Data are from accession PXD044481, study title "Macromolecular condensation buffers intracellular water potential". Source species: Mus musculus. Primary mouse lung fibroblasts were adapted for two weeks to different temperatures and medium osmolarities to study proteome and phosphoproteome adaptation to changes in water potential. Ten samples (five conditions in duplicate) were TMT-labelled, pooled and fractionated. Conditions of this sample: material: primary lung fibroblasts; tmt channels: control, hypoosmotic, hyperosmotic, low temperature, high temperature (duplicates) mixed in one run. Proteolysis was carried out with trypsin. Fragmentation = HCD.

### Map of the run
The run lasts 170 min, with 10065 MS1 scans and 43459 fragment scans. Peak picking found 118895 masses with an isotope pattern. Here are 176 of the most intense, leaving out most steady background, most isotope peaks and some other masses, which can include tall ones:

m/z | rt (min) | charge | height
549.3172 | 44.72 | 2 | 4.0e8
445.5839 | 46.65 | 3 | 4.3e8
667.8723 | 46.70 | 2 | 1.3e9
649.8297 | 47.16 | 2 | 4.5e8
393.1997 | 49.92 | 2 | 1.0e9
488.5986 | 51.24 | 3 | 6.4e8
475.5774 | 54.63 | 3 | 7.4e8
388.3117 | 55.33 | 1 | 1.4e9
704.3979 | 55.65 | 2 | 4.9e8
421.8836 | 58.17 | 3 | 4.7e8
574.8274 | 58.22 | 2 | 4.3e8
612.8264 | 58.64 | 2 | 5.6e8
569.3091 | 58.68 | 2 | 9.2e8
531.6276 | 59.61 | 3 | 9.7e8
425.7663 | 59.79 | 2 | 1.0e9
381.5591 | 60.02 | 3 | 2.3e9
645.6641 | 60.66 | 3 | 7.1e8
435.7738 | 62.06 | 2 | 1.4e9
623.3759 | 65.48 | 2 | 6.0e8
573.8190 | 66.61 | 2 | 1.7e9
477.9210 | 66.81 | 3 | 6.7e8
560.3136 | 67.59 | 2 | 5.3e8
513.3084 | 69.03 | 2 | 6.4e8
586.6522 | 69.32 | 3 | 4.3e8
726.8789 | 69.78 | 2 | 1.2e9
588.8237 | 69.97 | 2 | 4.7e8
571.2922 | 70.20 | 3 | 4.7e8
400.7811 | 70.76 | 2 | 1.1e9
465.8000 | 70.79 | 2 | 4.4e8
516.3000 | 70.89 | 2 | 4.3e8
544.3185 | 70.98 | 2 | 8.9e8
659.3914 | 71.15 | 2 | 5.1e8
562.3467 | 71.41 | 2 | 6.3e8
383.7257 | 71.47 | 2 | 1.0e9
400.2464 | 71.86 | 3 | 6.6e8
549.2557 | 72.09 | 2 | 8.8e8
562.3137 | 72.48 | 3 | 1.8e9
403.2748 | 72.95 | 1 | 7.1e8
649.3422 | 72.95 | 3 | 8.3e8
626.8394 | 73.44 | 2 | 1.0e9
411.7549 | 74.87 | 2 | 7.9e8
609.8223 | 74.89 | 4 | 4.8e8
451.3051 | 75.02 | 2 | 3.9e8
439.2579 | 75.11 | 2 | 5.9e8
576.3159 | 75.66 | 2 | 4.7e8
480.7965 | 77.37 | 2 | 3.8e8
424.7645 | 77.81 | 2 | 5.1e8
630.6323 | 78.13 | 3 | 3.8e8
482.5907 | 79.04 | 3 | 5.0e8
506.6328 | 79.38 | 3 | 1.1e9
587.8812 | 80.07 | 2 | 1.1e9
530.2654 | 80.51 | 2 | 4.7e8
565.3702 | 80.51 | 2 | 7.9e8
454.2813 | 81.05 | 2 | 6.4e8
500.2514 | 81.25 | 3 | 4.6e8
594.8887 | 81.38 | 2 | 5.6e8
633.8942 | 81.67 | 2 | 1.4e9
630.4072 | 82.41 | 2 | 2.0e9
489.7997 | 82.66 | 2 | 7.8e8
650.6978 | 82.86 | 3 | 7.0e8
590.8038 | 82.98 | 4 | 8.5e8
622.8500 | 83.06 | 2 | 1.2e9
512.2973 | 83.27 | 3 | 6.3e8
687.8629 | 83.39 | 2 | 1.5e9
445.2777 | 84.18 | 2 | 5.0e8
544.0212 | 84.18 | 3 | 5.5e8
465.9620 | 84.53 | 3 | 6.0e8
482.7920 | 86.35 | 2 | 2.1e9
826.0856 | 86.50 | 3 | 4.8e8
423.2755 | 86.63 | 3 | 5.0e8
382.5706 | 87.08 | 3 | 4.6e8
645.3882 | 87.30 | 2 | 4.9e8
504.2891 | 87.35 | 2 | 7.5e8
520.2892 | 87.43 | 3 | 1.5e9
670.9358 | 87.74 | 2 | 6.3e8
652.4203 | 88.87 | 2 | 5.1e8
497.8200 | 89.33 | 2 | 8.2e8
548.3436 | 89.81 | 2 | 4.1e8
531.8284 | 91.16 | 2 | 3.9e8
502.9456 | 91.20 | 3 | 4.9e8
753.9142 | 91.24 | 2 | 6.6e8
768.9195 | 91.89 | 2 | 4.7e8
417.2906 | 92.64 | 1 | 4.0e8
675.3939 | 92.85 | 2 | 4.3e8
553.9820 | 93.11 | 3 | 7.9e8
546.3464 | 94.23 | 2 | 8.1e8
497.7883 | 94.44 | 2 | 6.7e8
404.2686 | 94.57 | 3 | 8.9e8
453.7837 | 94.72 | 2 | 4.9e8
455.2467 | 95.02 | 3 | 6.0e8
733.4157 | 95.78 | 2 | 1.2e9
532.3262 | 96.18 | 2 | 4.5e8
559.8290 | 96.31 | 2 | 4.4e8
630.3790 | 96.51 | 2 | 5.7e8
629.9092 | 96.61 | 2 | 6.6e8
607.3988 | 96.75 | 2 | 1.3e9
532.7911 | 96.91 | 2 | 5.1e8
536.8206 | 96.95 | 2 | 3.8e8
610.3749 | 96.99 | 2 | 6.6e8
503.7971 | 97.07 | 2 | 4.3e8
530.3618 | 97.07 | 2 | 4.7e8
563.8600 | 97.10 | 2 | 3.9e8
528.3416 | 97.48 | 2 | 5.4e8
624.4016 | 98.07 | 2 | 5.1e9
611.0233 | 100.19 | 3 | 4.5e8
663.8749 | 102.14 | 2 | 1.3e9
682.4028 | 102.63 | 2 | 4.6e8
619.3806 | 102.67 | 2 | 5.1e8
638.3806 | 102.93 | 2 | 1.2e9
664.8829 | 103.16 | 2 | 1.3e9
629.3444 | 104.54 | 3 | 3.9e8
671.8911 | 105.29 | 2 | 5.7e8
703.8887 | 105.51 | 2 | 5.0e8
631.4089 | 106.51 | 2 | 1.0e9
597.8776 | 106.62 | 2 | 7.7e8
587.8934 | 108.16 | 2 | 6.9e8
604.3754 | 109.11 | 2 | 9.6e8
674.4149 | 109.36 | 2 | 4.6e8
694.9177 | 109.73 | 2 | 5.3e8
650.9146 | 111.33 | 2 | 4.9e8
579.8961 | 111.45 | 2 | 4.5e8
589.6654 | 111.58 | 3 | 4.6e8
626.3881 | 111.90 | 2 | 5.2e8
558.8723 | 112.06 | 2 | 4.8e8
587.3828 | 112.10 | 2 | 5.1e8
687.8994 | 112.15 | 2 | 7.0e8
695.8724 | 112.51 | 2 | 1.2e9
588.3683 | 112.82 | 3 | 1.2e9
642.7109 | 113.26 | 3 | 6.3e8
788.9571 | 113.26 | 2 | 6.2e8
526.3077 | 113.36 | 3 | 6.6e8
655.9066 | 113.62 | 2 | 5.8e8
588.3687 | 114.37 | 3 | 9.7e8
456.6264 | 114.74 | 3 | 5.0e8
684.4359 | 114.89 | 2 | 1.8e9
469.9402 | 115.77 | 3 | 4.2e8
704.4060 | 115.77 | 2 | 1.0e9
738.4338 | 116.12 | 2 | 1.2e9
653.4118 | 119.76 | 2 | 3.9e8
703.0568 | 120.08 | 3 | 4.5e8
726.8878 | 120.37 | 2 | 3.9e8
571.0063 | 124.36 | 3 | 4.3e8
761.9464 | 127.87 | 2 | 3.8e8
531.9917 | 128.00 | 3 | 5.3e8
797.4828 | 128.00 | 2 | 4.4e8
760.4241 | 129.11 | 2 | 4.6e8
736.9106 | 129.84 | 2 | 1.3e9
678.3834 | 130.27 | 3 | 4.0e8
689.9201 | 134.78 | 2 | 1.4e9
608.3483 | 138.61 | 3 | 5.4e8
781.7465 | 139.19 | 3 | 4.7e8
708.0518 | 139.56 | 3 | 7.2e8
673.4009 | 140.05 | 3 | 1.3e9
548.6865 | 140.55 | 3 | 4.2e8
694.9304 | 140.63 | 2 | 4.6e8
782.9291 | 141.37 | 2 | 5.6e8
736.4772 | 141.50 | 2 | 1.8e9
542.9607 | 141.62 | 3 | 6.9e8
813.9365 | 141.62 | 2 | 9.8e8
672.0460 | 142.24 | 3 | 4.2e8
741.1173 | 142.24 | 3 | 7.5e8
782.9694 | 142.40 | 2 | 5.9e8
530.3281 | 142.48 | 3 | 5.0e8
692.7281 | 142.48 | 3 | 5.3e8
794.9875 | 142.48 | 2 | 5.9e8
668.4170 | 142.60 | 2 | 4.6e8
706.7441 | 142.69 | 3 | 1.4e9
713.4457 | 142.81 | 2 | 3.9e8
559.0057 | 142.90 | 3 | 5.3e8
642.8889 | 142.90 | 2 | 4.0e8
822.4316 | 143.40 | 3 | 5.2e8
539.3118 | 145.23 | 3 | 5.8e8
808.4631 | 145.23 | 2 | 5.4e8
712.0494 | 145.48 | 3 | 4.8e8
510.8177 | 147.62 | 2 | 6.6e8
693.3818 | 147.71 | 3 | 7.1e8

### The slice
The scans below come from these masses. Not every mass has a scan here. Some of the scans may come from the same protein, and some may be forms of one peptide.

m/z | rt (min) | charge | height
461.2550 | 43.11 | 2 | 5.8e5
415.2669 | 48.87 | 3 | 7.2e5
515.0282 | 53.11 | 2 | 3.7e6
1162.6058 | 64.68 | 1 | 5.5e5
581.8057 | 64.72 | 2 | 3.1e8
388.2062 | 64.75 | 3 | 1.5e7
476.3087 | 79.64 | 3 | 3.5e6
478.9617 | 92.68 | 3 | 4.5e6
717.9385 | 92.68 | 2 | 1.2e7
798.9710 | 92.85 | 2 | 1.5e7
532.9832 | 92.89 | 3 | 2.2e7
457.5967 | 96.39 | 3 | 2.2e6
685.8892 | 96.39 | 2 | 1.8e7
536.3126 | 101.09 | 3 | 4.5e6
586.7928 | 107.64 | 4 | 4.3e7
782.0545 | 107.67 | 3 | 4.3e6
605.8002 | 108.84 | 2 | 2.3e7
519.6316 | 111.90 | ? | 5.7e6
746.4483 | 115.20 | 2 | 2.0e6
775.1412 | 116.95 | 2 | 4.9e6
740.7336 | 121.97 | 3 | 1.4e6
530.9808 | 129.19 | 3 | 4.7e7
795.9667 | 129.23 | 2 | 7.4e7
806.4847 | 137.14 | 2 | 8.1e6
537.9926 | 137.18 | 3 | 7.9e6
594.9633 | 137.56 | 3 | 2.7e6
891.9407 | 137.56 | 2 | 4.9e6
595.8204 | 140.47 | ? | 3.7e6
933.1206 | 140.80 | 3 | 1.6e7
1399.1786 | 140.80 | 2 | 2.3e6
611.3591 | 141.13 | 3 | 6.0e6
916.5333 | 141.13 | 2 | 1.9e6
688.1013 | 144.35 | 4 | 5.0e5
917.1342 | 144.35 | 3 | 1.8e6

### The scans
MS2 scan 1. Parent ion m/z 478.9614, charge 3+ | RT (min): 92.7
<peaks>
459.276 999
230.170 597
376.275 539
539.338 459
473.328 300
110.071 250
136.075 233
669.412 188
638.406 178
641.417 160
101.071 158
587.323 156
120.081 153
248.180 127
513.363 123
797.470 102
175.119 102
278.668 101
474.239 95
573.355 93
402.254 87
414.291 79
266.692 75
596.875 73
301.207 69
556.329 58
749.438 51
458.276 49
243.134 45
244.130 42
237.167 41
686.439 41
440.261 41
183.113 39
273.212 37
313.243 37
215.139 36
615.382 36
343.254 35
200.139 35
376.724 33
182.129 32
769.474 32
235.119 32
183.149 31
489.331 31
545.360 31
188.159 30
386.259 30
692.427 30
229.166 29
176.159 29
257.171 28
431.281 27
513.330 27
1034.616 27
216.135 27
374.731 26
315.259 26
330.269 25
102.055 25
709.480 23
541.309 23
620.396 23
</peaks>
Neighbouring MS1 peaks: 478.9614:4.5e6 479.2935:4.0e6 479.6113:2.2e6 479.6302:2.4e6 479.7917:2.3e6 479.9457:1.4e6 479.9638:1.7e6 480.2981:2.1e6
Rank 1: [TMT6plex]-ATGPLQVYK[TMT6plex] (confidence 0.99)
Source protein: Peroxisomal targeting signal 2 receptor (Pex7, P97865)
Fragment ions: 459.276 b3+, 230.170 intact tag, 376.275 y1+, 539.338 y2+, 136.075 immonium Y, 669.412 b5+, 638.406 y3+, 641.417 a5+, 101.071 immonium Q, 797.470 b6+, 402.254 b2+, 301.207 b1+, 556.329 b4+, 749.438 y4-NH3+, 273.212 a1+, 769.474 a6+, 431.281 a3+, 620.396 y3-H2O+

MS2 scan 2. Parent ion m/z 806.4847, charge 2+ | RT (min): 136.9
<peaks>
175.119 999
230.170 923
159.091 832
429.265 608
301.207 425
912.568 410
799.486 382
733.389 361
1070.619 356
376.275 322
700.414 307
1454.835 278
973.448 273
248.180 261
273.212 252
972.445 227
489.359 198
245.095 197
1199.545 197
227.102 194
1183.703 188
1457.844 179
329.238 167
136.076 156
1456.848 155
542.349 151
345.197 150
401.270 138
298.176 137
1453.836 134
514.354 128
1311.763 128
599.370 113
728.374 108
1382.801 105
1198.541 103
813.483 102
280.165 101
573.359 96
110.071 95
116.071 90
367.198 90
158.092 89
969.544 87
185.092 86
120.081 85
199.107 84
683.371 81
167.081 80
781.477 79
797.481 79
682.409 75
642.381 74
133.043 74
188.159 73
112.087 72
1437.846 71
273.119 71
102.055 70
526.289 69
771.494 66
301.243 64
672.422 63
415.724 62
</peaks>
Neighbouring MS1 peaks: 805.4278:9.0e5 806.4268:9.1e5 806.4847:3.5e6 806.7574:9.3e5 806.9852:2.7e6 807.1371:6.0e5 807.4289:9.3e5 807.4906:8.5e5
Rank 1: [TMT6plex]-AQIGTVLPSLIDR (confidence 0.99)
Source protein: CLIP-associating protein 1 (Clasp1, Q80TV8)
Fragment ions: 175.119 y1+, 230.170 intact tag, 429.265 b2+, 301.207 b1+, 912.568 b7+, 799.486 b6+, 1070.619 y10+, 700.414 b5+, 273.212 a1+, 1183.703 y11+, 542.349 b3+, 401.270 a2+, 298.176 LPS internal, 514.354 a3+, 1311.763 y12+, 599.370 b4+, 813.483 y7+, 280.165 LPS-H2O internal, 158.092 y1-NH3+, 185.092 PS internal, 683.371 y6-NH3+, 167.081 PS-H2O internal, 781.477 b6-H2O+, 797.481 p-H2O++, 682.409 b5-H2O+, 112.087 immonium R-NH3, 1437.846 b12+, 273.119 y2-NH3+, 526.289 PSLID internal, 771.494 a6+, 672.422 a5+

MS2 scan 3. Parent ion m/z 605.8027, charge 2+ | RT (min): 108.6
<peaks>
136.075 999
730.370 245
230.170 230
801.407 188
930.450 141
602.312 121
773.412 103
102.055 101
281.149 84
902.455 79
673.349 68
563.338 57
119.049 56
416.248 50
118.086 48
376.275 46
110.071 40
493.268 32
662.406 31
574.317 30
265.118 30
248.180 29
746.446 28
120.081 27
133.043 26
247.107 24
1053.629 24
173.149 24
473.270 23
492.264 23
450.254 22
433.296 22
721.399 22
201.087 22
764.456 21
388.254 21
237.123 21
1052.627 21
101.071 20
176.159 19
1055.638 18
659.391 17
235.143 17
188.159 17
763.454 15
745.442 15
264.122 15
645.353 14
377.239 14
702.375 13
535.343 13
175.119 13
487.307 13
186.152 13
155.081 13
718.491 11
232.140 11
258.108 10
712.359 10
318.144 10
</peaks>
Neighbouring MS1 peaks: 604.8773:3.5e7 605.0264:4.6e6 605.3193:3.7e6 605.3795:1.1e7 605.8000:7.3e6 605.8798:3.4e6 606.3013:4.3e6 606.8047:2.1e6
Rank 1: [TMT6plex]-WGEAGAEYV (confidence 0.99)
Source protein: Glyceraldehyde-3-phosphate dehydrogenase (Gapdh, P16858)
Fragment ions: 136.075 immonium Y, 730.370 b5+, 230.170 intact tag, 801.407 b6+, 930.450 b7+, 602.312 b3+, 773.412 a6+, 102.055 immonium E, 281.149 y2+, 902.455 a7+, 673.349 b4+, 416.248 b1+, 118.086 y1+, 574.317 a3+, 473.270 b2+, 201.087 EA internal, 388.254 a1+, 645.353 a4+, 702.375 a5+, 258.108 GEA internal, 712.359 b5-H2O+

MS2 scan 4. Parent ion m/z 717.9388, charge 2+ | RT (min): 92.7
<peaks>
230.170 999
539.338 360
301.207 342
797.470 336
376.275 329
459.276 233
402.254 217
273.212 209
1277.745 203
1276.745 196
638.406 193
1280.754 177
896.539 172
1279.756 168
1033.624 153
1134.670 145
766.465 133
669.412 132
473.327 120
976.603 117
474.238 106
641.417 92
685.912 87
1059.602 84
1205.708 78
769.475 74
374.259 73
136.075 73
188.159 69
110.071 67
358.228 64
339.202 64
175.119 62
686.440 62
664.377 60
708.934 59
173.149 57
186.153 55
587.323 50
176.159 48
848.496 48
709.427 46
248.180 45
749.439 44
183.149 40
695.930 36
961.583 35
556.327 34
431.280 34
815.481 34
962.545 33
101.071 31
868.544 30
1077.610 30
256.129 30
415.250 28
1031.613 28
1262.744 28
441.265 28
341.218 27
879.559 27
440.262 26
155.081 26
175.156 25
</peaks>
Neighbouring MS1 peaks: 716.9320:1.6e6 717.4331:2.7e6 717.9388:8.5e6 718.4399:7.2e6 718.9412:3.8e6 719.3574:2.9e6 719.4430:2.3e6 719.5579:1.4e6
Same neutral mass as scan 1, in a different charge state and at about the same time. The peaks in common include that scan's b2+, b3+, b4+, b5+, b6+, y1+, y2+ and y3+.
Rank 1: [TMT6plex]-ATGPLQVYK[TMT6plex] (confidence 0.99)
Source protein: Peroxisomal targeting signal 2 receptor (Pex7, P97865)
Fragment ions: 230.170 intact tag, 539.338 y2+, 301.207 b1+, 797.470 b6+, 376.275 y1+, 459.276 b3+, 402.254 b2+, 273.212 a1+, 638.406 y3+, 896.539 b7+, 1033.624 y7+, 1134.670 y8+, 766.465 y4+, 669.412 b5+, 976.603 y6+, 641.417 a5+, 1059.602 b8+, 769.475 a6+, 374.259 a2+, 136.075 immonium Y, 339.202 PLQ internal, 708.934 p-H2O++, 709.427 p-NH3++, 749.439 y4-NH3+, 556.327 b4+, 431.280 a3+, 101.071 immonium Q, 868.544 a7+, 256.129 TGP internal, 1031.613 a8+, 441.265 b3-H2O+, 341.218 LQV internal, 155.081 GP internal

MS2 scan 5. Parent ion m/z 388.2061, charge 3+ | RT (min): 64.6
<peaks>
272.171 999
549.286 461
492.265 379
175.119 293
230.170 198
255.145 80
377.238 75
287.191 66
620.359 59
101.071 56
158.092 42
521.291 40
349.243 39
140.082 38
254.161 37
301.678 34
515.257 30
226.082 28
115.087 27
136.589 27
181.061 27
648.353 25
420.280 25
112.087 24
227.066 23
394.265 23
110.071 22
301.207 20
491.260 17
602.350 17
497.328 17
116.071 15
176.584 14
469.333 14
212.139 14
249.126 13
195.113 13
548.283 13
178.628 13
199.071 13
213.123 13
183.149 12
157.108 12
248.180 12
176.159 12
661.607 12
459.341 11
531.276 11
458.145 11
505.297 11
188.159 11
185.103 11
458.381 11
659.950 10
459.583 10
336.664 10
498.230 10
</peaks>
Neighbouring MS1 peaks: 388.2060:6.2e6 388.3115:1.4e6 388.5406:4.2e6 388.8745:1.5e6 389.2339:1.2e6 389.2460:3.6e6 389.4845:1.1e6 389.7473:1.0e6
Rank 1: [TMT6plex]-FDGVQDPR (confidence 0.98)
Source protein: Membrane-associated progesterone receptor component 1 (Pgrmc1, O55022)
Fragment ions: 272.171 y2+, 549.286 b3+, 492.265 b2+, 175.119 y1+, 230.170 intact tag, 255.145 y2-NH3+, 377.238 b1+, 620.359 a4+, 101.071 immonium Q, 158.092 y1-NH3+, 521.291 a3+, 349.243 a1+, 254.161 y2-H2O+, 515.257 y4+, 136.589 y2++, 648.353 b4+, 112.087 immonium R-NH3, 249.126 y4-H2O++, 157.108 y1-H2O+, 531.276 b3-H2O+, 498.230 y4-NH3+

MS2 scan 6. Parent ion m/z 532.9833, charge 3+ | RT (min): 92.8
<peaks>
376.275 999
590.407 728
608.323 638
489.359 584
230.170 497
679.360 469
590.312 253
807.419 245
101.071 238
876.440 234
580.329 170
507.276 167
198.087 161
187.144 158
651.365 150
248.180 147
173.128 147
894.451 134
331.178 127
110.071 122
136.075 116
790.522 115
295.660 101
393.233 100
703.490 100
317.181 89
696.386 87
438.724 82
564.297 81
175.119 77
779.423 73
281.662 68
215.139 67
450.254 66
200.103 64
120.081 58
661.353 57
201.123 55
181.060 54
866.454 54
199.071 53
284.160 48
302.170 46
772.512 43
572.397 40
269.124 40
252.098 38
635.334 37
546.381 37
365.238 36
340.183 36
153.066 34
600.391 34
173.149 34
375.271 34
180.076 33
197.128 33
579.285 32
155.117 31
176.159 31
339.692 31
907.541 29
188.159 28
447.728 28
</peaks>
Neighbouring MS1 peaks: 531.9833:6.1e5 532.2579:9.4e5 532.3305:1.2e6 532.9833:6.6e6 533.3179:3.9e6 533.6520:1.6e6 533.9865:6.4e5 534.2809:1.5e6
Rank 1: [TMT6plex]-YGGTAQSLTLK[TMT6plex] (confidence 0.99)
Source protein: AP-2 complex subunit alpha-1 (Ap2a1, P17426)
Fragment ions: 376.275 y1+, 590.407 y3+, 608.323 b4+, 489.359 y2+, 230.170 intact tag, 679.360 b5+, 590.312 b4-H2O+, 807.419 b6+, 101.071 immonium Q, 876.440 b7-H2O+, 580.329 a4+, 507.276 b3+, 187.144 LT-CO internal, 651.365 a5+, 173.128 SL-CO internal, 894.451 b7+, 136.075 immonium Y, 790.522 y5+, 393.233 b1+, 703.490 y4+, 779.423 a6+, 215.139 LT internal, 450.254 b2+, 200.103 AQ internal, 661.353 b5-H2O+, 201.123 SL internal, 866.454 a7+, 284.160 SLT-H2O internal, 302.170 SLT internal, 772.512 y5-H2O+, 572.397 y3-H2O+, 365.238 a1+, 197.128 LT-H2O internal

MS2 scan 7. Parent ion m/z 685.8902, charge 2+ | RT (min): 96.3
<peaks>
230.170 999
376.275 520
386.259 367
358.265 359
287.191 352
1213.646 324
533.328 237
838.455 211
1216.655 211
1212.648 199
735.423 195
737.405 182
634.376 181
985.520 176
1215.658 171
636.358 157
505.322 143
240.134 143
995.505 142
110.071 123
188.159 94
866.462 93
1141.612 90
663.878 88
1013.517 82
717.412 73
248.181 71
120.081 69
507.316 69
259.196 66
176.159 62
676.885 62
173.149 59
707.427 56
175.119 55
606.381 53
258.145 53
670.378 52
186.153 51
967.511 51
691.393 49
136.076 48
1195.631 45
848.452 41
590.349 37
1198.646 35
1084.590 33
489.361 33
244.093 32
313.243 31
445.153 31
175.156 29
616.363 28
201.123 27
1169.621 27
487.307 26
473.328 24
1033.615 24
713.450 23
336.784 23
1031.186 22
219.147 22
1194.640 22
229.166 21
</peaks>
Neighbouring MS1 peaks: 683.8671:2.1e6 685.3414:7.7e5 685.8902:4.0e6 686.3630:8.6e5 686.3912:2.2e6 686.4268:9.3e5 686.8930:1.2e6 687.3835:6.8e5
Rank 1: [TMT6plex]-GVFTTMEK[TMT6plex] (confidence 0.99)
Source protein: Glyceraldehyde-3-phosphate dehydrogenase (Gapdh, P16858)
Fragment ions: 230.170 intact tag, 376.275 y1+, 386.259 b2+, 358.265 a2+, 287.191 b1+, 533.328 b3+, 838.455 y5+, 735.423 b5+, 737.405 y4+, 634.376 b4+, 985.520 y6+, 636.358 y3+, 505.322 y2+, 995.505 b7+, 866.462 b6+, 717.412 b5-H2O+, 120.081 immonium F, 259.196 a1+, 676.885 p-H2O++, 707.427 a5+, 606.381 a4+, 967.511 y6-H2O+, 848.452 b6-H2O+, 1084.590 y7+, 616.363 b4-H2O+, 487.307 y2-H2O+

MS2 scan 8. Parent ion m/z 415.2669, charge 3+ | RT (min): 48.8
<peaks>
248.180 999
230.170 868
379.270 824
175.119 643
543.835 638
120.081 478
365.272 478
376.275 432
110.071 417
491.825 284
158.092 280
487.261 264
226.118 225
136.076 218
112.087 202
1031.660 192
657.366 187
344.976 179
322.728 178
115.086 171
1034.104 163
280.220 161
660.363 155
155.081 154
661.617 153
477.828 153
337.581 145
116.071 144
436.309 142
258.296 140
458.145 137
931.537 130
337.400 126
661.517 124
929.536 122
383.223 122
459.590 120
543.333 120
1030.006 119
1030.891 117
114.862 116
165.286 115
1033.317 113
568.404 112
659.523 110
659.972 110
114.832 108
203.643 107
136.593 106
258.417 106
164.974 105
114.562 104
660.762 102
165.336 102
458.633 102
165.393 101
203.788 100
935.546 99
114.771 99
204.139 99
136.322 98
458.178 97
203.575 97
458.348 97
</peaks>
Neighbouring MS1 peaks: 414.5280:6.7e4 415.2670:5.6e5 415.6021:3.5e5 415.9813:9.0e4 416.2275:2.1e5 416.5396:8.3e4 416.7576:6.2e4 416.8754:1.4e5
Rank 1: [TMT6plex]-K[TMT6plex]GLPQSR (confidence 0.95)
Source protein: CLIP-associating protein 1 (Clasp1, Q80TV8)
Fragment ions: 230.170 intact tag, 379.270 b3++, 175.119 y1+, 491.825 b5++, 158.092 y1-NH3+, 487.261 y4+, 112.087 immonium R-NH3, 657.366 y6+, 322.728 b2++

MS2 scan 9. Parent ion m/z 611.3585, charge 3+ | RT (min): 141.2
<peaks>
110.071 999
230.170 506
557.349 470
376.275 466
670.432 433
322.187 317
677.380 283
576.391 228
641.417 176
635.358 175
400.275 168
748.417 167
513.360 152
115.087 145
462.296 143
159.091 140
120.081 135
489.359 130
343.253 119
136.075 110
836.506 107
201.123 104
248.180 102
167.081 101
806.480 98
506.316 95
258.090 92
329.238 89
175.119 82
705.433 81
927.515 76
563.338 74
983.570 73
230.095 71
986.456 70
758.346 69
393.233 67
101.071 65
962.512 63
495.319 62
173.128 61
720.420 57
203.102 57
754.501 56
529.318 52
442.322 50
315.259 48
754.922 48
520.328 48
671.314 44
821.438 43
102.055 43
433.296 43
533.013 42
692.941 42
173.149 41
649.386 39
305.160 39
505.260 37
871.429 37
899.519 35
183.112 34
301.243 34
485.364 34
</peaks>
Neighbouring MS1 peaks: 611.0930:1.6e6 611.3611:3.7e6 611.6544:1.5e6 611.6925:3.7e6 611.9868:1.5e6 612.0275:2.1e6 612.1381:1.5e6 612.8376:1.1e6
Rank 1: [TMT6plex]-LVDLPC[Carbamidomethyl]VTESLK[TMT6plex] (confidence 0.99)
Source protein: Transcription initiation factor TFIID subunit 7 (Taf7, Q9R1C0)
Fragment ions: 230.170 intact tag, 557.349 b3+, 376.275 y1+, 670.432 b4+, 576.391 y3+, 489.359 y2+, 343.253 b1+, 806.480 y5+, 705.433 y4+, 927.515 b6+, 442.322 b2+, 315.259 a1+, 102.055 immonium E, 899.519 a6+
Apparently also in the isolation window: [TMT6plex]-YLGNAVDLSSFDFR, charge 3, m/z 611.65; its peaks: 175.119 y1+, 322.187 y2+, 506.316 b2+, 563.338 b3+, 671.314 y5+, 677.380 b4+, 748.417 b5+, 758.346 y6+, 871.429 y7+, 962.512 b7+, 986.456 y8+

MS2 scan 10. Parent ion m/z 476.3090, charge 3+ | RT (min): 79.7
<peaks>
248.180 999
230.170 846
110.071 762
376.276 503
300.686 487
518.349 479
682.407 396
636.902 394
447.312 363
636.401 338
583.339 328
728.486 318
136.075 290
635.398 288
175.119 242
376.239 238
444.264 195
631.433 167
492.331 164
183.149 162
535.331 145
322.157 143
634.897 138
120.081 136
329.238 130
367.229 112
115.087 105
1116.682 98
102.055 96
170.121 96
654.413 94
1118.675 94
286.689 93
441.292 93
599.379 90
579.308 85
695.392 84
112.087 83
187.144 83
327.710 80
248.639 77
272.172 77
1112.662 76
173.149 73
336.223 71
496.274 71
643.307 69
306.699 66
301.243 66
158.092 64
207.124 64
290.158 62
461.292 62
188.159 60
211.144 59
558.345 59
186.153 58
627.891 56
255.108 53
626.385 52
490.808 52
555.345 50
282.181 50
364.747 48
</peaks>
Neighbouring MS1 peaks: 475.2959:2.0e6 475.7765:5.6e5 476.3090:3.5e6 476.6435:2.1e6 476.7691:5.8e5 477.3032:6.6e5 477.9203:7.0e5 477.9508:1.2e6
Rank 1: [TMT6plex]-VDRVPLAAK[TMT6plex] (confidence 0.99)
Source protein: Transcription initiation factor TFIID subunit 7 (Taf7, Q9R1C0)
Fragment ions: 230.170 intact tag, 376.276 y1+, 300.686 b3++, 518.349 y3+, 682.407 b4-NH3+, 447.312 y2+, 583.339 b3-NH3+, 728.486 y5+, 444.264 b2+, 631.433 y4+, 492.331 y7++, 329.238 b1+, 112.087 immonium R-NH3, 301.243 a1+, 490.808 b7++, 282.181 PLA internal, 364.747 y5++

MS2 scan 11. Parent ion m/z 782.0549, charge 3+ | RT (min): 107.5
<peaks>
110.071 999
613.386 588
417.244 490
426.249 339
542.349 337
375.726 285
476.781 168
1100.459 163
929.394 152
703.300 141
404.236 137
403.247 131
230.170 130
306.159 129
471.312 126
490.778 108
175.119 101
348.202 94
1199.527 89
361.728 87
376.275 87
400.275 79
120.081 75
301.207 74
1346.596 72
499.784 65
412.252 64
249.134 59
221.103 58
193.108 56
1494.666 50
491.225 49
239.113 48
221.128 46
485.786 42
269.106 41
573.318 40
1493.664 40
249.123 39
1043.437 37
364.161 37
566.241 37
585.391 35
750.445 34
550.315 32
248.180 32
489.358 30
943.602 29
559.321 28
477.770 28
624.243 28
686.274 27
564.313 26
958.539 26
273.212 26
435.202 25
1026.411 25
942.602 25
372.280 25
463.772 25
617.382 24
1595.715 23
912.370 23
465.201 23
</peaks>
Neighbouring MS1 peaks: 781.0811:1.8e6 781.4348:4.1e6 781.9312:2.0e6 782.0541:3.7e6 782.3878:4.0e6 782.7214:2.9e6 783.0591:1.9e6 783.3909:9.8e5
Rank 1: [TMT6plex]-AVAAAHTFFVGNPEHMEMR (confidence 0.99)
Source protein: Prolyl 3-hydroxylase 1 (P3h1, Q3V1T4)
Fragment ions: 110.071 immonium H, 613.386 b5+, 417.244 b7-H2O++, 426.249 b7++, 542.349 b4+, 375.726 b6++, 1100.459 y9+, 929.394 y7+, 703.300 y5+, 230.170 intact tag, 306.159 y2+, 471.312 b3+, 490.778 b8-H2O++, 175.119 y1+, 1199.527 y10+, 400.275 b2+, 120.081 immonium F, 301.207 b1+, 1346.596 y11+, 499.784 b8++, 221.103 HT-H2O internal, 1494.666 y12+ isotope, 239.113 HT internal, 221.128 TF-CO internal, 269.106 HM internal, 573.318 b9++, 1493.664 y12+, 249.123 TF internal, 1043.437 y8+, 364.161 PEH internal, 566.241 y4+, 585.391 a5+, 750.445 b6+, 624.243 PEHME internal, 686.274 y5-NH3+, 564.313 b9-H2O++, 273.212 a1+, 435.202 y3+, 1026.411 y8-NH3+, 372.280 a2+, 912.370 y7-NH3+, 465.201 y7++

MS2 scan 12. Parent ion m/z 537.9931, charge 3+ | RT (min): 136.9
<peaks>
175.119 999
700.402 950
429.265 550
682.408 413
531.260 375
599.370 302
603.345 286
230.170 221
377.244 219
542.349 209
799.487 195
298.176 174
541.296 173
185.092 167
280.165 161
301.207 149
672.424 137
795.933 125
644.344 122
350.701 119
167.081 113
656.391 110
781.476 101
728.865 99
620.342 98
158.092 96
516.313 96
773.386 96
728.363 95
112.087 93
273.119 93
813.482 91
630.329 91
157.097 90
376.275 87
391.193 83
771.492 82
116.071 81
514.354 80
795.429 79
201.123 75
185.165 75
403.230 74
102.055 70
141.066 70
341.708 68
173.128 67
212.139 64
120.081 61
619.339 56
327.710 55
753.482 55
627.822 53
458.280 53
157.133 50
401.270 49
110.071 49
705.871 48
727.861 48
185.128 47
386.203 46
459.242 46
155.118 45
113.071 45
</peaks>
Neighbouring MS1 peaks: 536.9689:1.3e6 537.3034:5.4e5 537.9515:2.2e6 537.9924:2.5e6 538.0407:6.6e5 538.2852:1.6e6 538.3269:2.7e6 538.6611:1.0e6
Same neutral mass as scan 2, in a different charge state and at about the same time. Shared peaks include scan 2's b1+, b2+, b3+, b4+, b6+, y1+ and y7+.
Rank 1: [TMT6plex]-AQIGTVLPSLIDR (confidence 0.99)
Source protein: CLIP-associating protein 1 (Clasp1, Q80TV8)
Fragment ions: 175.119 y1+, 700.402 y6+, 429.265 b2+, 682.408 b5-H2O+, 599.370 b4+, 603.345 y5+, 230.170 intact tag, 542.349 b3+, 799.487 b6+, 298.176 LPS internal, 185.092 PS internal, 280.165 LPS-H2O internal, 301.207 b1+, 350.701 y6++, 167.081 PS-H2O internal, 656.391 y12++, 781.476 b6-H2O+, 158.092 y1-NH3+, 516.313 y4+, 112.087 immonium R-NH3, 273.119 y2-NH3+, 813.482 y7+, 157.097 PS-CO internal, 771.492 a6+, 514.354 a3+, 201.123 TV internal, 403.230 y3+, 173.128 TV-CO internal, 401.270 a2+, 386.203 y3-NH3+

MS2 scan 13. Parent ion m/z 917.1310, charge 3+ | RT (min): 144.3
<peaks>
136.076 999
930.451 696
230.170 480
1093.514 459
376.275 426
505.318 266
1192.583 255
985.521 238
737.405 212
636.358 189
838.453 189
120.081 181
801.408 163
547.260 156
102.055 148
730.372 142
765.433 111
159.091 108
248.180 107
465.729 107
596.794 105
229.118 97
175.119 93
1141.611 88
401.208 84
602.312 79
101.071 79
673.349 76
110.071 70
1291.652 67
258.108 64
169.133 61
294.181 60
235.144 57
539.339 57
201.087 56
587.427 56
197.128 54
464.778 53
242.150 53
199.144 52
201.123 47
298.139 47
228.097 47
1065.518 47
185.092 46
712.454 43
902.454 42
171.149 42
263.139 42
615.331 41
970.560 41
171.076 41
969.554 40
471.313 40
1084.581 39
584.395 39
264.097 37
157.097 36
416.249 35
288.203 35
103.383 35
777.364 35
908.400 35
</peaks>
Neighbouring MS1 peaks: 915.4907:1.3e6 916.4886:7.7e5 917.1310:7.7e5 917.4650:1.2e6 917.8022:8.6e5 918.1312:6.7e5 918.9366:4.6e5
Compared with scan 7, this peptide measures about 1378.61 Da heavier. Recurring here: that scan's y1+, y2+, y3+, y4+, y5+, y6+ and y7+.
Rank 1: [TMT6plex]-WGEAGAEYVVESTGVFTTMEK[TMT6plex] (confidence 0.99)
Source protein: Glyceraldehyde-3-phosphate dehydrogenase (Gapdh, P16858)
Fragment ions: 136.076 immonium Y, 930.451 b7+, 230.170 intact tag, 1093.514 b8+, 376.275 y1+, 505.318 y2+, 1192.583 b9+, 985.521 y6+, 737.405 y4+, 636.358 y3+, 838.453 y5+, 120.081 immonium F, 801.408 b6+, 102.055 immonium E, 730.372 b5+, 159.091 immonium W, 229.118 VE internal, 1141.611 y8+, 602.312 b3+, 673.349 b4+, 1291.652 b10+, 258.108 GEA internal, 235.144 YV-CO internal, 201.087 EA internal, 199.144 VV internal, 201.123 VE-CO internal, 1065.518 a8+, 902.454 a7+, 171.149 VV-CO internal, 263.139 YV internal, 1084.581 y7+, 157.097 GV internal, 416.249 b1+

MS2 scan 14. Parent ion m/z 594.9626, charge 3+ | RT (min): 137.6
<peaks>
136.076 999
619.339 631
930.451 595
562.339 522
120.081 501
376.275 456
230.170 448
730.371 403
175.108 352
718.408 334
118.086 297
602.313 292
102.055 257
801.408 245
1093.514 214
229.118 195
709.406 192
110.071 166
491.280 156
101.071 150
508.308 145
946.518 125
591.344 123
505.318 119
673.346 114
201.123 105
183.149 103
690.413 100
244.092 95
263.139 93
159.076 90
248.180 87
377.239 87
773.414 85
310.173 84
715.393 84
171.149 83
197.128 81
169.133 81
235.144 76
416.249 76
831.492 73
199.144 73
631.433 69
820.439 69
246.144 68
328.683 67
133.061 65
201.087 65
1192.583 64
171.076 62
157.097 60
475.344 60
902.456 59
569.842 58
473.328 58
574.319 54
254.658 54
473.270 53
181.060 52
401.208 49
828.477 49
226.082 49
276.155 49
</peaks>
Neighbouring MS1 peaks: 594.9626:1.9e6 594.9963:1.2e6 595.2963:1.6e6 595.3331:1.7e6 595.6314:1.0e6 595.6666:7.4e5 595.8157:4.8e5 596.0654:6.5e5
Compared with scan 3, the neutral mass is about 572.28 Da heavier. Shared peaks include scan 3's b1+, b2+, b3+, b4+, b5+, b6+, b7+ and y1+.
Rank 1: [TMT6plex]-WGEAGAEYVVESTGV (confidence 0.99)
Source protein: Glyceraldehyde-3-phosphate dehydrogenase (Gapdh, P16858)
Fragment ions: 136.076 immonium Y, 930.451 b7+, 230.170 intact tag, 730.371 b5+, 175.108 y2+, 118.086 y1+, 602.313 b3+, 102.055 immonium E, 801.408 b6+, 1093.514 b8+, 673.346 b4+, 773.414 a6+, 416.249 b1+, 1192.583 b9+, 157.097 y2-H2O+, 902.456 a7+, 574.319 a3+, 473.270 b2+, 276.155 y3+

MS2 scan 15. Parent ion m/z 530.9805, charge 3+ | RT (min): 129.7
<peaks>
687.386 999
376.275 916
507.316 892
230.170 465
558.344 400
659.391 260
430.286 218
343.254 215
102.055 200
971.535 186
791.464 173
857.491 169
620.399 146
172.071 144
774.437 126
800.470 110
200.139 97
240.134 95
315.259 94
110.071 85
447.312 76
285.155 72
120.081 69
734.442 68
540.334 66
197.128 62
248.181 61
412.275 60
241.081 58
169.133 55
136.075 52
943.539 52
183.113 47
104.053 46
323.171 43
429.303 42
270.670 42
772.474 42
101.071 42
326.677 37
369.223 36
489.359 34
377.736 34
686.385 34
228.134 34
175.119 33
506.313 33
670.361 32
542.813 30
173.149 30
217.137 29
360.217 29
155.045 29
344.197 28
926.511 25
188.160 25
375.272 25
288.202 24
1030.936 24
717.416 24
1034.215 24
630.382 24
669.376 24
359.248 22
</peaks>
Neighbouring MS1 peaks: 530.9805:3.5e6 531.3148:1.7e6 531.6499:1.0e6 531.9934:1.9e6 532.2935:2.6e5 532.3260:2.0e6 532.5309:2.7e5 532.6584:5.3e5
Rank 1: [TMT6plex]-ISQEIGNLMK[TMT6plex] (confidence 0.99)
Source protein: Prolyl 3-hydroxylase 1 (P3h1, Q3V1T4)
Fragment ions: 687.386 b4+, 376.275 y1+, 507.316 y2+, 230.170 intact tag, 558.344 b3+, 659.391 a4+, 430.286 b2+, 343.254 b1+, 102.055 immonium E, 971.535 b7+, 791.464 y5+, 857.491 b6+, 620.399 y3+, 172.071 GN internal, 774.437 y5-NH3+, 800.470 b5+, 200.139 NL-CO internal, 315.259 a1+, 285.155 IGN internal, 734.442 y4+, 540.334 b3-H2O+, 412.275 b2-H2O+, 943.539 a7+, 104.053 immonium M, 772.474 a5+, 101.071 immonium Q, 228.134 NL internal, 670.361 b4-NH3+, 717.416 y4-NH3+, 669.376 b4-H2O+, 359.248 y1-NH3+

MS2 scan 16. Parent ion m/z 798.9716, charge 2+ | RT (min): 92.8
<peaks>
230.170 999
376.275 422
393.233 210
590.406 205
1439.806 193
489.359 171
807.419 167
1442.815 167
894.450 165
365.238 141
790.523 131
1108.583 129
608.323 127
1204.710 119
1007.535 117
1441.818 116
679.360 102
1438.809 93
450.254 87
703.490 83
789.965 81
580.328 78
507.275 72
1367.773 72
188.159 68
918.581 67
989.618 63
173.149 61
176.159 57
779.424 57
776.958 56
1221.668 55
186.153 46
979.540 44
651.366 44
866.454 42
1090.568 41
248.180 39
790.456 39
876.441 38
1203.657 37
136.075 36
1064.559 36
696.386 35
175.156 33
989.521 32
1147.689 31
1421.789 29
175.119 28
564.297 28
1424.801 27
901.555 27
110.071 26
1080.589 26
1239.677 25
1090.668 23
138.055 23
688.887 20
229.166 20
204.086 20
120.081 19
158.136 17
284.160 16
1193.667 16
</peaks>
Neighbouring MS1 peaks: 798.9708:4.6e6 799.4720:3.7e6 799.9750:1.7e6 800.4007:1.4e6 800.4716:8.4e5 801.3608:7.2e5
Same neutral mass as scan 6, in a different charge state and at about the same time. Shared peaks include that scan's b5+, b6+, b7+, y1+, y2+, y3+, y4+ and y5+.
Rank 1: [TMT6plex]-YGGTAQSLTLK[TMT6plex] (confidence 0.99)
Source protein: AP-2 complex subunit alpha-1 (Ap2a1, P17426)
Fragment ions: 230.170 intact tag, 376.275 y1+, 393.233 b1+, 590.406 y3+, 489.359 y2+, 807.419 b6+, 894.450 b7+, 365.238 a1+, 790.523 y5+, 1108.583 b9+, 608.323 b4+, 1204.710 y10+, 1007.535 b8+, 679.360 b5+, 450.254 b2+, 703.490 y4+, 789.965 p-H2O++, 580.328 a4+, 507.275 b3+, 918.581 y6+, 989.618 y7+, 779.424 a6+, 1221.668 b10+, 979.540 a8+, 651.366 a5+, 866.454 a7+, 1090.568 b9-H2O+, 790.456 p-NH3++, 876.441 b7-H2O+, 1203.657 b10-H2O+, 136.075 immonium Y, 989.521 b8-H2O+, 1147.689 y9+, 901.555 y6-NH3+, 1080.589 a9+, 1090.668 y8+, 1193.667 a10+

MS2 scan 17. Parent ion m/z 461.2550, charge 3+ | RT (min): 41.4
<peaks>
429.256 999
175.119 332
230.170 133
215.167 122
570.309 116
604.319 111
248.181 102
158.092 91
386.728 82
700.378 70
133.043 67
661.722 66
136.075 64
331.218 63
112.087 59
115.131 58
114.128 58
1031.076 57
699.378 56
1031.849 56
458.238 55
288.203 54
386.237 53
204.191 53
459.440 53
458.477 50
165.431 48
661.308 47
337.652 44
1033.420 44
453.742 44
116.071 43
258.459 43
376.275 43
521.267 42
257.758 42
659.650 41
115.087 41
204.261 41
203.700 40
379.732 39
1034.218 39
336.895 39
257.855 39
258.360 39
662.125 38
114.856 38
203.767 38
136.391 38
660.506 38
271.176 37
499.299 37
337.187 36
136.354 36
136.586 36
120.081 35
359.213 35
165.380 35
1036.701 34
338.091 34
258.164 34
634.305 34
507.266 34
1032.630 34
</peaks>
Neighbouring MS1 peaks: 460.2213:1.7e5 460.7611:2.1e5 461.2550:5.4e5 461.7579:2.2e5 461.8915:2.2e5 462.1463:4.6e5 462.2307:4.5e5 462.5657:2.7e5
Rank 1: not identified

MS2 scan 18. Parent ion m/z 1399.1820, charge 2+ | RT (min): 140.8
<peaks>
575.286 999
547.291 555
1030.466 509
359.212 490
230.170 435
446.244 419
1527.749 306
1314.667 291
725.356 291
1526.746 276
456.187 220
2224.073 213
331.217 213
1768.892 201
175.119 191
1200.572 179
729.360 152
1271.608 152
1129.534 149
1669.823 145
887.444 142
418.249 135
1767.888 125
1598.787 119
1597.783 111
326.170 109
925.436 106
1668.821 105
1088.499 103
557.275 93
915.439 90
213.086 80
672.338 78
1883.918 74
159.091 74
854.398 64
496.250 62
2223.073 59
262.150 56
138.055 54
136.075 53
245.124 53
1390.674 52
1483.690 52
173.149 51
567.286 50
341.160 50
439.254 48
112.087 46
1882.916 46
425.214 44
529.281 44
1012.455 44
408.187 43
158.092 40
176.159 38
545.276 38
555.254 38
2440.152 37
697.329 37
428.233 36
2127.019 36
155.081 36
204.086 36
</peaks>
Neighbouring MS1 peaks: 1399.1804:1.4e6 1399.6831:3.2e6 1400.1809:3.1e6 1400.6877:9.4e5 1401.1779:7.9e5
Rank 1: [TMT6plex]-ESEPGWDVAAPDLLYAEGTAAYSR (confidence 0.99)
Source protein: Prolyl 3-hydroxylase 1 (P3h1, Q3V1T4)
Fragment ions: 575.286 b3+, 547.291 a3+, 1030.466 b7+, 359.212 b1+, 230.170 intact tag, 446.244 b2+, 1527.749 y14+ isotope, 1314.667 y12+, 725.356 y7+, 1526.746 y14+, 456.187 PGWD internal, 331.217 a1+, 1768.892 y17+ isotope, 175.119 y1+, 1200.572 b9+, 729.360 b5+, 1271.608 b10+, 1129.534 b8+, 1669.823 y16+ isotope, 887.444 a6+, 418.249 a2+, 1767.888 y17+, 1598.787 y15+ isotope, 1597.783 y15+, 326.170 PDL internal, 925.436 y9+, 1668.821 y16+, 1088.499 y10+, 557.275 b3-H2O+, 915.439 b6+, 213.086 PD internal, 672.338 b4+, 1883.918 y18+ isotope, 159.091 immonium W, 854.398 y8+, 496.250 y4+, 2223.073 y21+, 262.150 y2+, 136.075 immonium Y, 245.124 y2-NH3+, 1390.674 p-NH3++, 1483.690 b12+, 567.286 y5+, 341.160 PGW internal, 439.254 PDLL internal, 112.087 immonium R-NH3, 1882.916 y18+, 425.214 y3+, 1012.455 b7-H2O+, 408.187 y3-NH3+, 158.092 y1-NH3+, 555.254 PGWDV internal, 428.233 b2-H2O+, 155.081 PG internal

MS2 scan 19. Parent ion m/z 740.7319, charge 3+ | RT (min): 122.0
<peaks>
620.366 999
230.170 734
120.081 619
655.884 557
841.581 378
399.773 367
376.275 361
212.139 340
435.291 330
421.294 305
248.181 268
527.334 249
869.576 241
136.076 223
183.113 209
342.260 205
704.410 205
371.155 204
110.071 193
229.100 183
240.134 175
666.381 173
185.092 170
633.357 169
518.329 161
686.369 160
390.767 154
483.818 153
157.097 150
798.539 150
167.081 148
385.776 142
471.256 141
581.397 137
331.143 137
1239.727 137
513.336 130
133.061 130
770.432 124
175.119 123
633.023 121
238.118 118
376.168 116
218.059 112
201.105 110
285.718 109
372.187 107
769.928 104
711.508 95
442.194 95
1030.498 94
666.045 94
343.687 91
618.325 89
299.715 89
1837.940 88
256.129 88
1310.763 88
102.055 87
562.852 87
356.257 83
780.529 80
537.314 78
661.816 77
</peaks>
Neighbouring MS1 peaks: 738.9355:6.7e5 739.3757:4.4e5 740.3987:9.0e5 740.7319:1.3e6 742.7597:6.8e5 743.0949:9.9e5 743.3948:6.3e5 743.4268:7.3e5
Rank 1: [TMT6plex]-RVIISAPSADAPMFVM[Oxidation]GVN (confidence 0.85); alternatively something else (confidence 0.15)
Source protein: Glyceraldehyde-3-phosphate dehydrogenase (Gapdh, P16858)
Fragment ions: 620.366 b10++, 230.170 intact tag, 120.081 immonium F, 655.884 b11++, 841.581 a6+, 399.773 b5++, 435.291 b6++, 527.334 b8++, 869.576 b6+, 704.410 b12++, 371.155 PSAD internal, 229.100 PM internal, 185.092 PS internal, 518.329 b8-H2O++, 390.767 b5-H2O++, 483.818 b7++, 157.097 GV internal, 798.539 b5+, 167.081 PS-H2O internal, 471.256 y5-CH4SO+, 581.397 b3-NH3+, 1239.727 b10+, 133.061 y1+, 770.432 b13++ isotope, 238.118 SAP-H2O internal, 376.168 PMF internal, 201.105 PM-CO internal, 372.187 y4-CH4SO+, 769.928 b13++, 711.508 b4+, 442.194 PSADA internal, 618.325 y6-CH4SO+, 299.715 b3++, 256.129 SAP internal, 1310.763 b11+, 562.852 b9++, 356.257 b4++, 780.529 b5-H2O+

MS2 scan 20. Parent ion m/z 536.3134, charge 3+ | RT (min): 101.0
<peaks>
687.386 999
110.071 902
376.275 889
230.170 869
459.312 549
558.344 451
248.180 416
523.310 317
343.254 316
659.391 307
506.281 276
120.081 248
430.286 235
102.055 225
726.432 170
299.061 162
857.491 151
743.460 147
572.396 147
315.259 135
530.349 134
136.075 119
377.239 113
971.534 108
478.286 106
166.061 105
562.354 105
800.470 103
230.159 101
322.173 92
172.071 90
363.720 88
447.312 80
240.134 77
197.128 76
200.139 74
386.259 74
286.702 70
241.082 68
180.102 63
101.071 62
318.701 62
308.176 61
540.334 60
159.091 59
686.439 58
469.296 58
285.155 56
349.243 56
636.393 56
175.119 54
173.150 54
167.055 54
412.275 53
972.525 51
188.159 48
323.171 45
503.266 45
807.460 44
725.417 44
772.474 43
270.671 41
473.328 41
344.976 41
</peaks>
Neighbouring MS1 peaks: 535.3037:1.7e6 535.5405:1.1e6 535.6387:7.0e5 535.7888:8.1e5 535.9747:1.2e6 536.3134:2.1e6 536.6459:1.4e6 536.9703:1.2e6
Against scan 15, this peptide measures about 16.00 Da heavier. Shared peaks include scan 15's b1+, b2+, b3+, b4+, b5+, b6+, b7+ and y1+. Moved by the same mass: that scan's y2+ to 523.310, y3+ to 636.393, y5+ to 807.460.
Rank 1: [TMT6plex]-ISQEIGNLM[Oxidation]K[TMT6plex] (confidence 0.99)
Source protein: Prolyl 3-hydroxylase 1 (P3h1, Q3V1T4)
Fragment ions: 687.386 b4+, 376.275 y1+, 230.170 intact tag, 459.312 y2-CH4SO+, 558.344 b3+, 523.310 y2+, 343.254 b1+, 659.391 a4+, 506.281 y2-NH3+, 430.286 b2+, 102.055 immonium E, 857.491 b6+, 743.460 y5-CH4SO+, 572.396 y3-CH4SO+, 315.259 a1+, 530.349 a3+, 971.534 b7+, 800.470 b5+, 286.702 y3-CH4SO++, 101.071 immonium Q, 318.701 y3++, 540.334 b3-H2O+, 686.439 y4-CH4SO+, 285.155 IGN internal, 636.393 y3+, 412.275 b2-H2O+, 807.460 y5+, 772.474 a5+

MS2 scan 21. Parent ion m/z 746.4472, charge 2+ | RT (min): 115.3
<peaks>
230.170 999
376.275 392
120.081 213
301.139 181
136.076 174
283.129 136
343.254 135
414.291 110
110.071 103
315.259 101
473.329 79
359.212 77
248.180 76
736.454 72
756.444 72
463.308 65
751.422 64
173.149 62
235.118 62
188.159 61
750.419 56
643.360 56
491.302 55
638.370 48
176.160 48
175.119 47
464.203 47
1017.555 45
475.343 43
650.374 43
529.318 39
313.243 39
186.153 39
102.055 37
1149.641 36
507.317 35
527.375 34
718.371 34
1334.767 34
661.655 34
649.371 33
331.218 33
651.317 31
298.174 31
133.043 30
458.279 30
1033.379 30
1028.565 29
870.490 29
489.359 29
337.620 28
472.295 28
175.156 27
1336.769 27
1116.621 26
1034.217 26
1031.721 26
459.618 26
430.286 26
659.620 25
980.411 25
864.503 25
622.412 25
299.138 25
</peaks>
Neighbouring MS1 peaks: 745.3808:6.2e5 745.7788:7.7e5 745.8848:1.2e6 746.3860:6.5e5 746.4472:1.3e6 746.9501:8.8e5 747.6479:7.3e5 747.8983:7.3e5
Rank 1: [TMT6plex]-IALNDNFVK[TMT6plex] (confidence 0.99)
Source protein: Glyceraldehyde-3-phosphate dehydrogenase (Gapdh, P16858) (or a close relative)
Fragment ions: 230.170 intact tag, 376.275 y1+, 120.081 immonium F, 343.254 b1+, 414.291 b2+, 315.259 a1+, 736.454 y4+, 756.444 b5+, 1017.555 b7+, 475.343 y2+, 1149.641 y8+, 527.375 b3+, 870.490 b6+, 1116.621 b8+, 622.412 y3+

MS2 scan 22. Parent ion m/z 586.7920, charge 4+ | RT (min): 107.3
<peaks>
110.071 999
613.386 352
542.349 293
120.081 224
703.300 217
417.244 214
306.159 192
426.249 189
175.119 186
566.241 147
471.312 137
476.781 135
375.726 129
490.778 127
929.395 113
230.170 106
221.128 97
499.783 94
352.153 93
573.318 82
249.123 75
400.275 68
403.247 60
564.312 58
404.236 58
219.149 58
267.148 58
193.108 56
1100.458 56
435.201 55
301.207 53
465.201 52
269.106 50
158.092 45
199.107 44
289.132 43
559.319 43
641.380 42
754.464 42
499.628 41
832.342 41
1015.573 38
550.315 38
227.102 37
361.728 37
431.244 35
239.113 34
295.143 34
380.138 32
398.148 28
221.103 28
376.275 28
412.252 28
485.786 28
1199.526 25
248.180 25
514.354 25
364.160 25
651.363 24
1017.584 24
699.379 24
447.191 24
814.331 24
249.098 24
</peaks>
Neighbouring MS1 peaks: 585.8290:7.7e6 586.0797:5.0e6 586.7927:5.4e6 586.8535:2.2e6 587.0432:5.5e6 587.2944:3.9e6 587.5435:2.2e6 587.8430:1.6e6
The same neutral mass as scan 11, in a different charge state and at about the same time. Recurring here: scan 11's y2+, y3+, y4+, y5+, y7+, y7++, y9+ and y10+.
Rank 1: [TMT6plex]-AVAAAHTFFVGNPEHMEMR (confidence 0.99)
Source protein: Prolyl 3-hydroxylase 1 (P3h1, Q3V1T4)
Fragment ions: 110.071 immonium H, 613.386 b5+, 542.349 b4+, 120.081 immonium F, 703.300 y5+, 417.244 b7-H2O++, 306.159 y2+, 426.249 b7++, 175.119 y1+, 566.241 y4+, 471.312 b3+, 375.726 b6++, 490.778 b8-H2O++, 929.395 y7+, 230.170 intact tag, 221.128 TF-CO internal, 499.783 b8++, 352.153 y5++, 573.318 b9++, 249.123 TF internal, 400.275 b2+, 564.312 b9-H2O++, 267.148 FF-CO internal, 1100.458 y9+, 435.201 y3+, 301.207 b1+, 465.201 y7++, 269.106 HM internal, 158.092 y1-NH3+, 199.107 PE-CO internal, 289.132 y2-NH3+, 832.342 y6+, 227.102 PE internal, 239.113 HT internal, 295.143 FF internal, 380.138 EHM-H2O internal, 398.148 EHM internal, 221.103 HT-H2O internal, 1199.526 y10+, 514.354 a4+, 364.160 PEH internal, 651.363 b11++, 699.379 b12-H2O++, 814.331 y6-H2O+

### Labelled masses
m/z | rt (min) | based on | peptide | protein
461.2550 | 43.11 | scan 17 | unassigned | -
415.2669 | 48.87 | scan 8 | [TMT6plex]-K[TMT6plex]GLPQSR | Clasp1
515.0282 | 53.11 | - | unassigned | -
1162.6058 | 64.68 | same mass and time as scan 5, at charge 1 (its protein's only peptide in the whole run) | [TMT6plex]-FDGVQDPR | Pgrmc1 (rests on one peptide)
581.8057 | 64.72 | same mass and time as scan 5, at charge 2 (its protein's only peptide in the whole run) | [TMT6plex]-FDGVQDPR | Pgrmc1 (rests on one peptide)
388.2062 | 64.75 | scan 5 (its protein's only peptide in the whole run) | [TMT6plex]-FDGVQDPR | Pgrmc1 (rests on one peptide)
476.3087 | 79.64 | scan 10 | [TMT6plex]-VDRVPLAAK[TMT6plex] | Taf7
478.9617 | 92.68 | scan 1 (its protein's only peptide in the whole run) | [TMT6plex]-ATGPLQVYK[TMT6plex] | Pex7 (rests on one peptide)
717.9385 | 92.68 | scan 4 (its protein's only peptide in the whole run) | [TMT6plex]-ATGPLQVYK[TMT6plex] | Pex7 (rests on one peptide)
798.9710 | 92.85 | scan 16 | [TMT6plex]-YGGTAQSLTLK[TMT6plex] | Ap2a1
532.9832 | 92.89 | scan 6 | [TMT6plex]-YGGTAQSLTLK[TMT6plex] | Ap2a1
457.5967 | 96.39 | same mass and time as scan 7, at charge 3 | [TMT6plex]-GVFTTMEK[TMT6plex] | Gapdh
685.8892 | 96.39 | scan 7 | [TMT6plex]-GVFTTMEK[TMT6plex] | Gapdh
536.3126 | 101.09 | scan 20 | [TMT6plex]-ISQEIGNLM[Oxidation]K[TMT6plex] | P3h1
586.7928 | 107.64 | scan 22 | [TMT6plex]-AVAAAHTFFVGNPEHMEMR | P3h1
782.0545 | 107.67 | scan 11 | [TMT6plex]-AVAAAHTFFVGNPEHMEMR | P3h1
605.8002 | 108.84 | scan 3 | [TMT6plex]-WGEAGAEYV | Gapdh
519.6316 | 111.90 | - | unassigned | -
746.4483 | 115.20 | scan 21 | [TMT6plex]-IALNDNFVK[TMT6plex] | Gapdh (or a close relative)
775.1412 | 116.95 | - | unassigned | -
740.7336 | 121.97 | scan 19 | [TMT6plex]-RVIISAPSADAPMFVM[Oxidation]GVN | Gapdh
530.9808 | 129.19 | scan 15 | [TMT6plex]-ISQEIGNLMK[TMT6plex] | P3h1
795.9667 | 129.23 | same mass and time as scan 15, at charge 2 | [TMT6plex]-ISQEIGNLMK[TMT6plex] | P3h1
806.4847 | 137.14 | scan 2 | [TMT6plex]-AQIGTVLPSLIDR | Clasp1
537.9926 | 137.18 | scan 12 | [TMT6plex]-AQIGTVLPSLIDR | Clasp1
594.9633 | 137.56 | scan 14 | [TMT6plex]-WGEAGAEYVVESTGV | Gapdh
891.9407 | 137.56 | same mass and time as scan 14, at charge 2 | [TMT6plex]-WGEAGAEYVVESTGV | Gapdh
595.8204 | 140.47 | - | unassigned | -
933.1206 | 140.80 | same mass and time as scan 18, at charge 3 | [TMT6plex]-ESEPGWDVAAPDLLYAEGTAAYSR | P3h1
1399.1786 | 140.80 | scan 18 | [TMT6plex]-ESEPGWDVAAPDLLYAEGTAAYSR | P3h1
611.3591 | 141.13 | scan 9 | [TMT6plex]-LVDLPC[Carbamidomethyl]VTESLK[TMT6plex] | Taf7
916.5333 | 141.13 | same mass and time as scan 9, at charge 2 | [TMT6plex]-LVDLPC[Carbamidomethyl]VTESLK[TMT6plex] | Taf7
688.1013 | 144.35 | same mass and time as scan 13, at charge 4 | [TMT6plex]-WGEAGAEYVVESTGVFTTMEK[TMT6plex] | Gapdh
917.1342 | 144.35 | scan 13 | [TMT6plex]-WGEAGAEYVVESTGVFTTMEK[TMT6plex] | Gapdh

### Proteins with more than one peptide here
- Scans 2, 8 and 12: 2 peptides of CLIP-associating protein 1 (Clasp1, Q80TV8). These scans cover residues 87-99 and 209-215 of its 1535 residues.
- Scans 3, 7, 13, 14, 19 and 21: 6 peptides of Glyceraldehyde-3-phosphate dehydrogenase (Gapdh, P16858). These scans cover residues 85-105, 116-134 and 299-307 of its 333 residues. 1 of the peptides could also come from a close relative.
- Scans 9 and 10: 2 peptides of Transcription initiation factor TFIID subunit 7 (Taf7, Q9R1C0). These scans cover residues 58-78 of its 341 residues.
- Scans 11, 15, 18, 20 and 22: 3 peptides of Prolyl 3-hydroxylase 1 (P3h1, Q3V1T4). These scans cover residues 26-49, 165-183 and 420-429 of its 739 residues.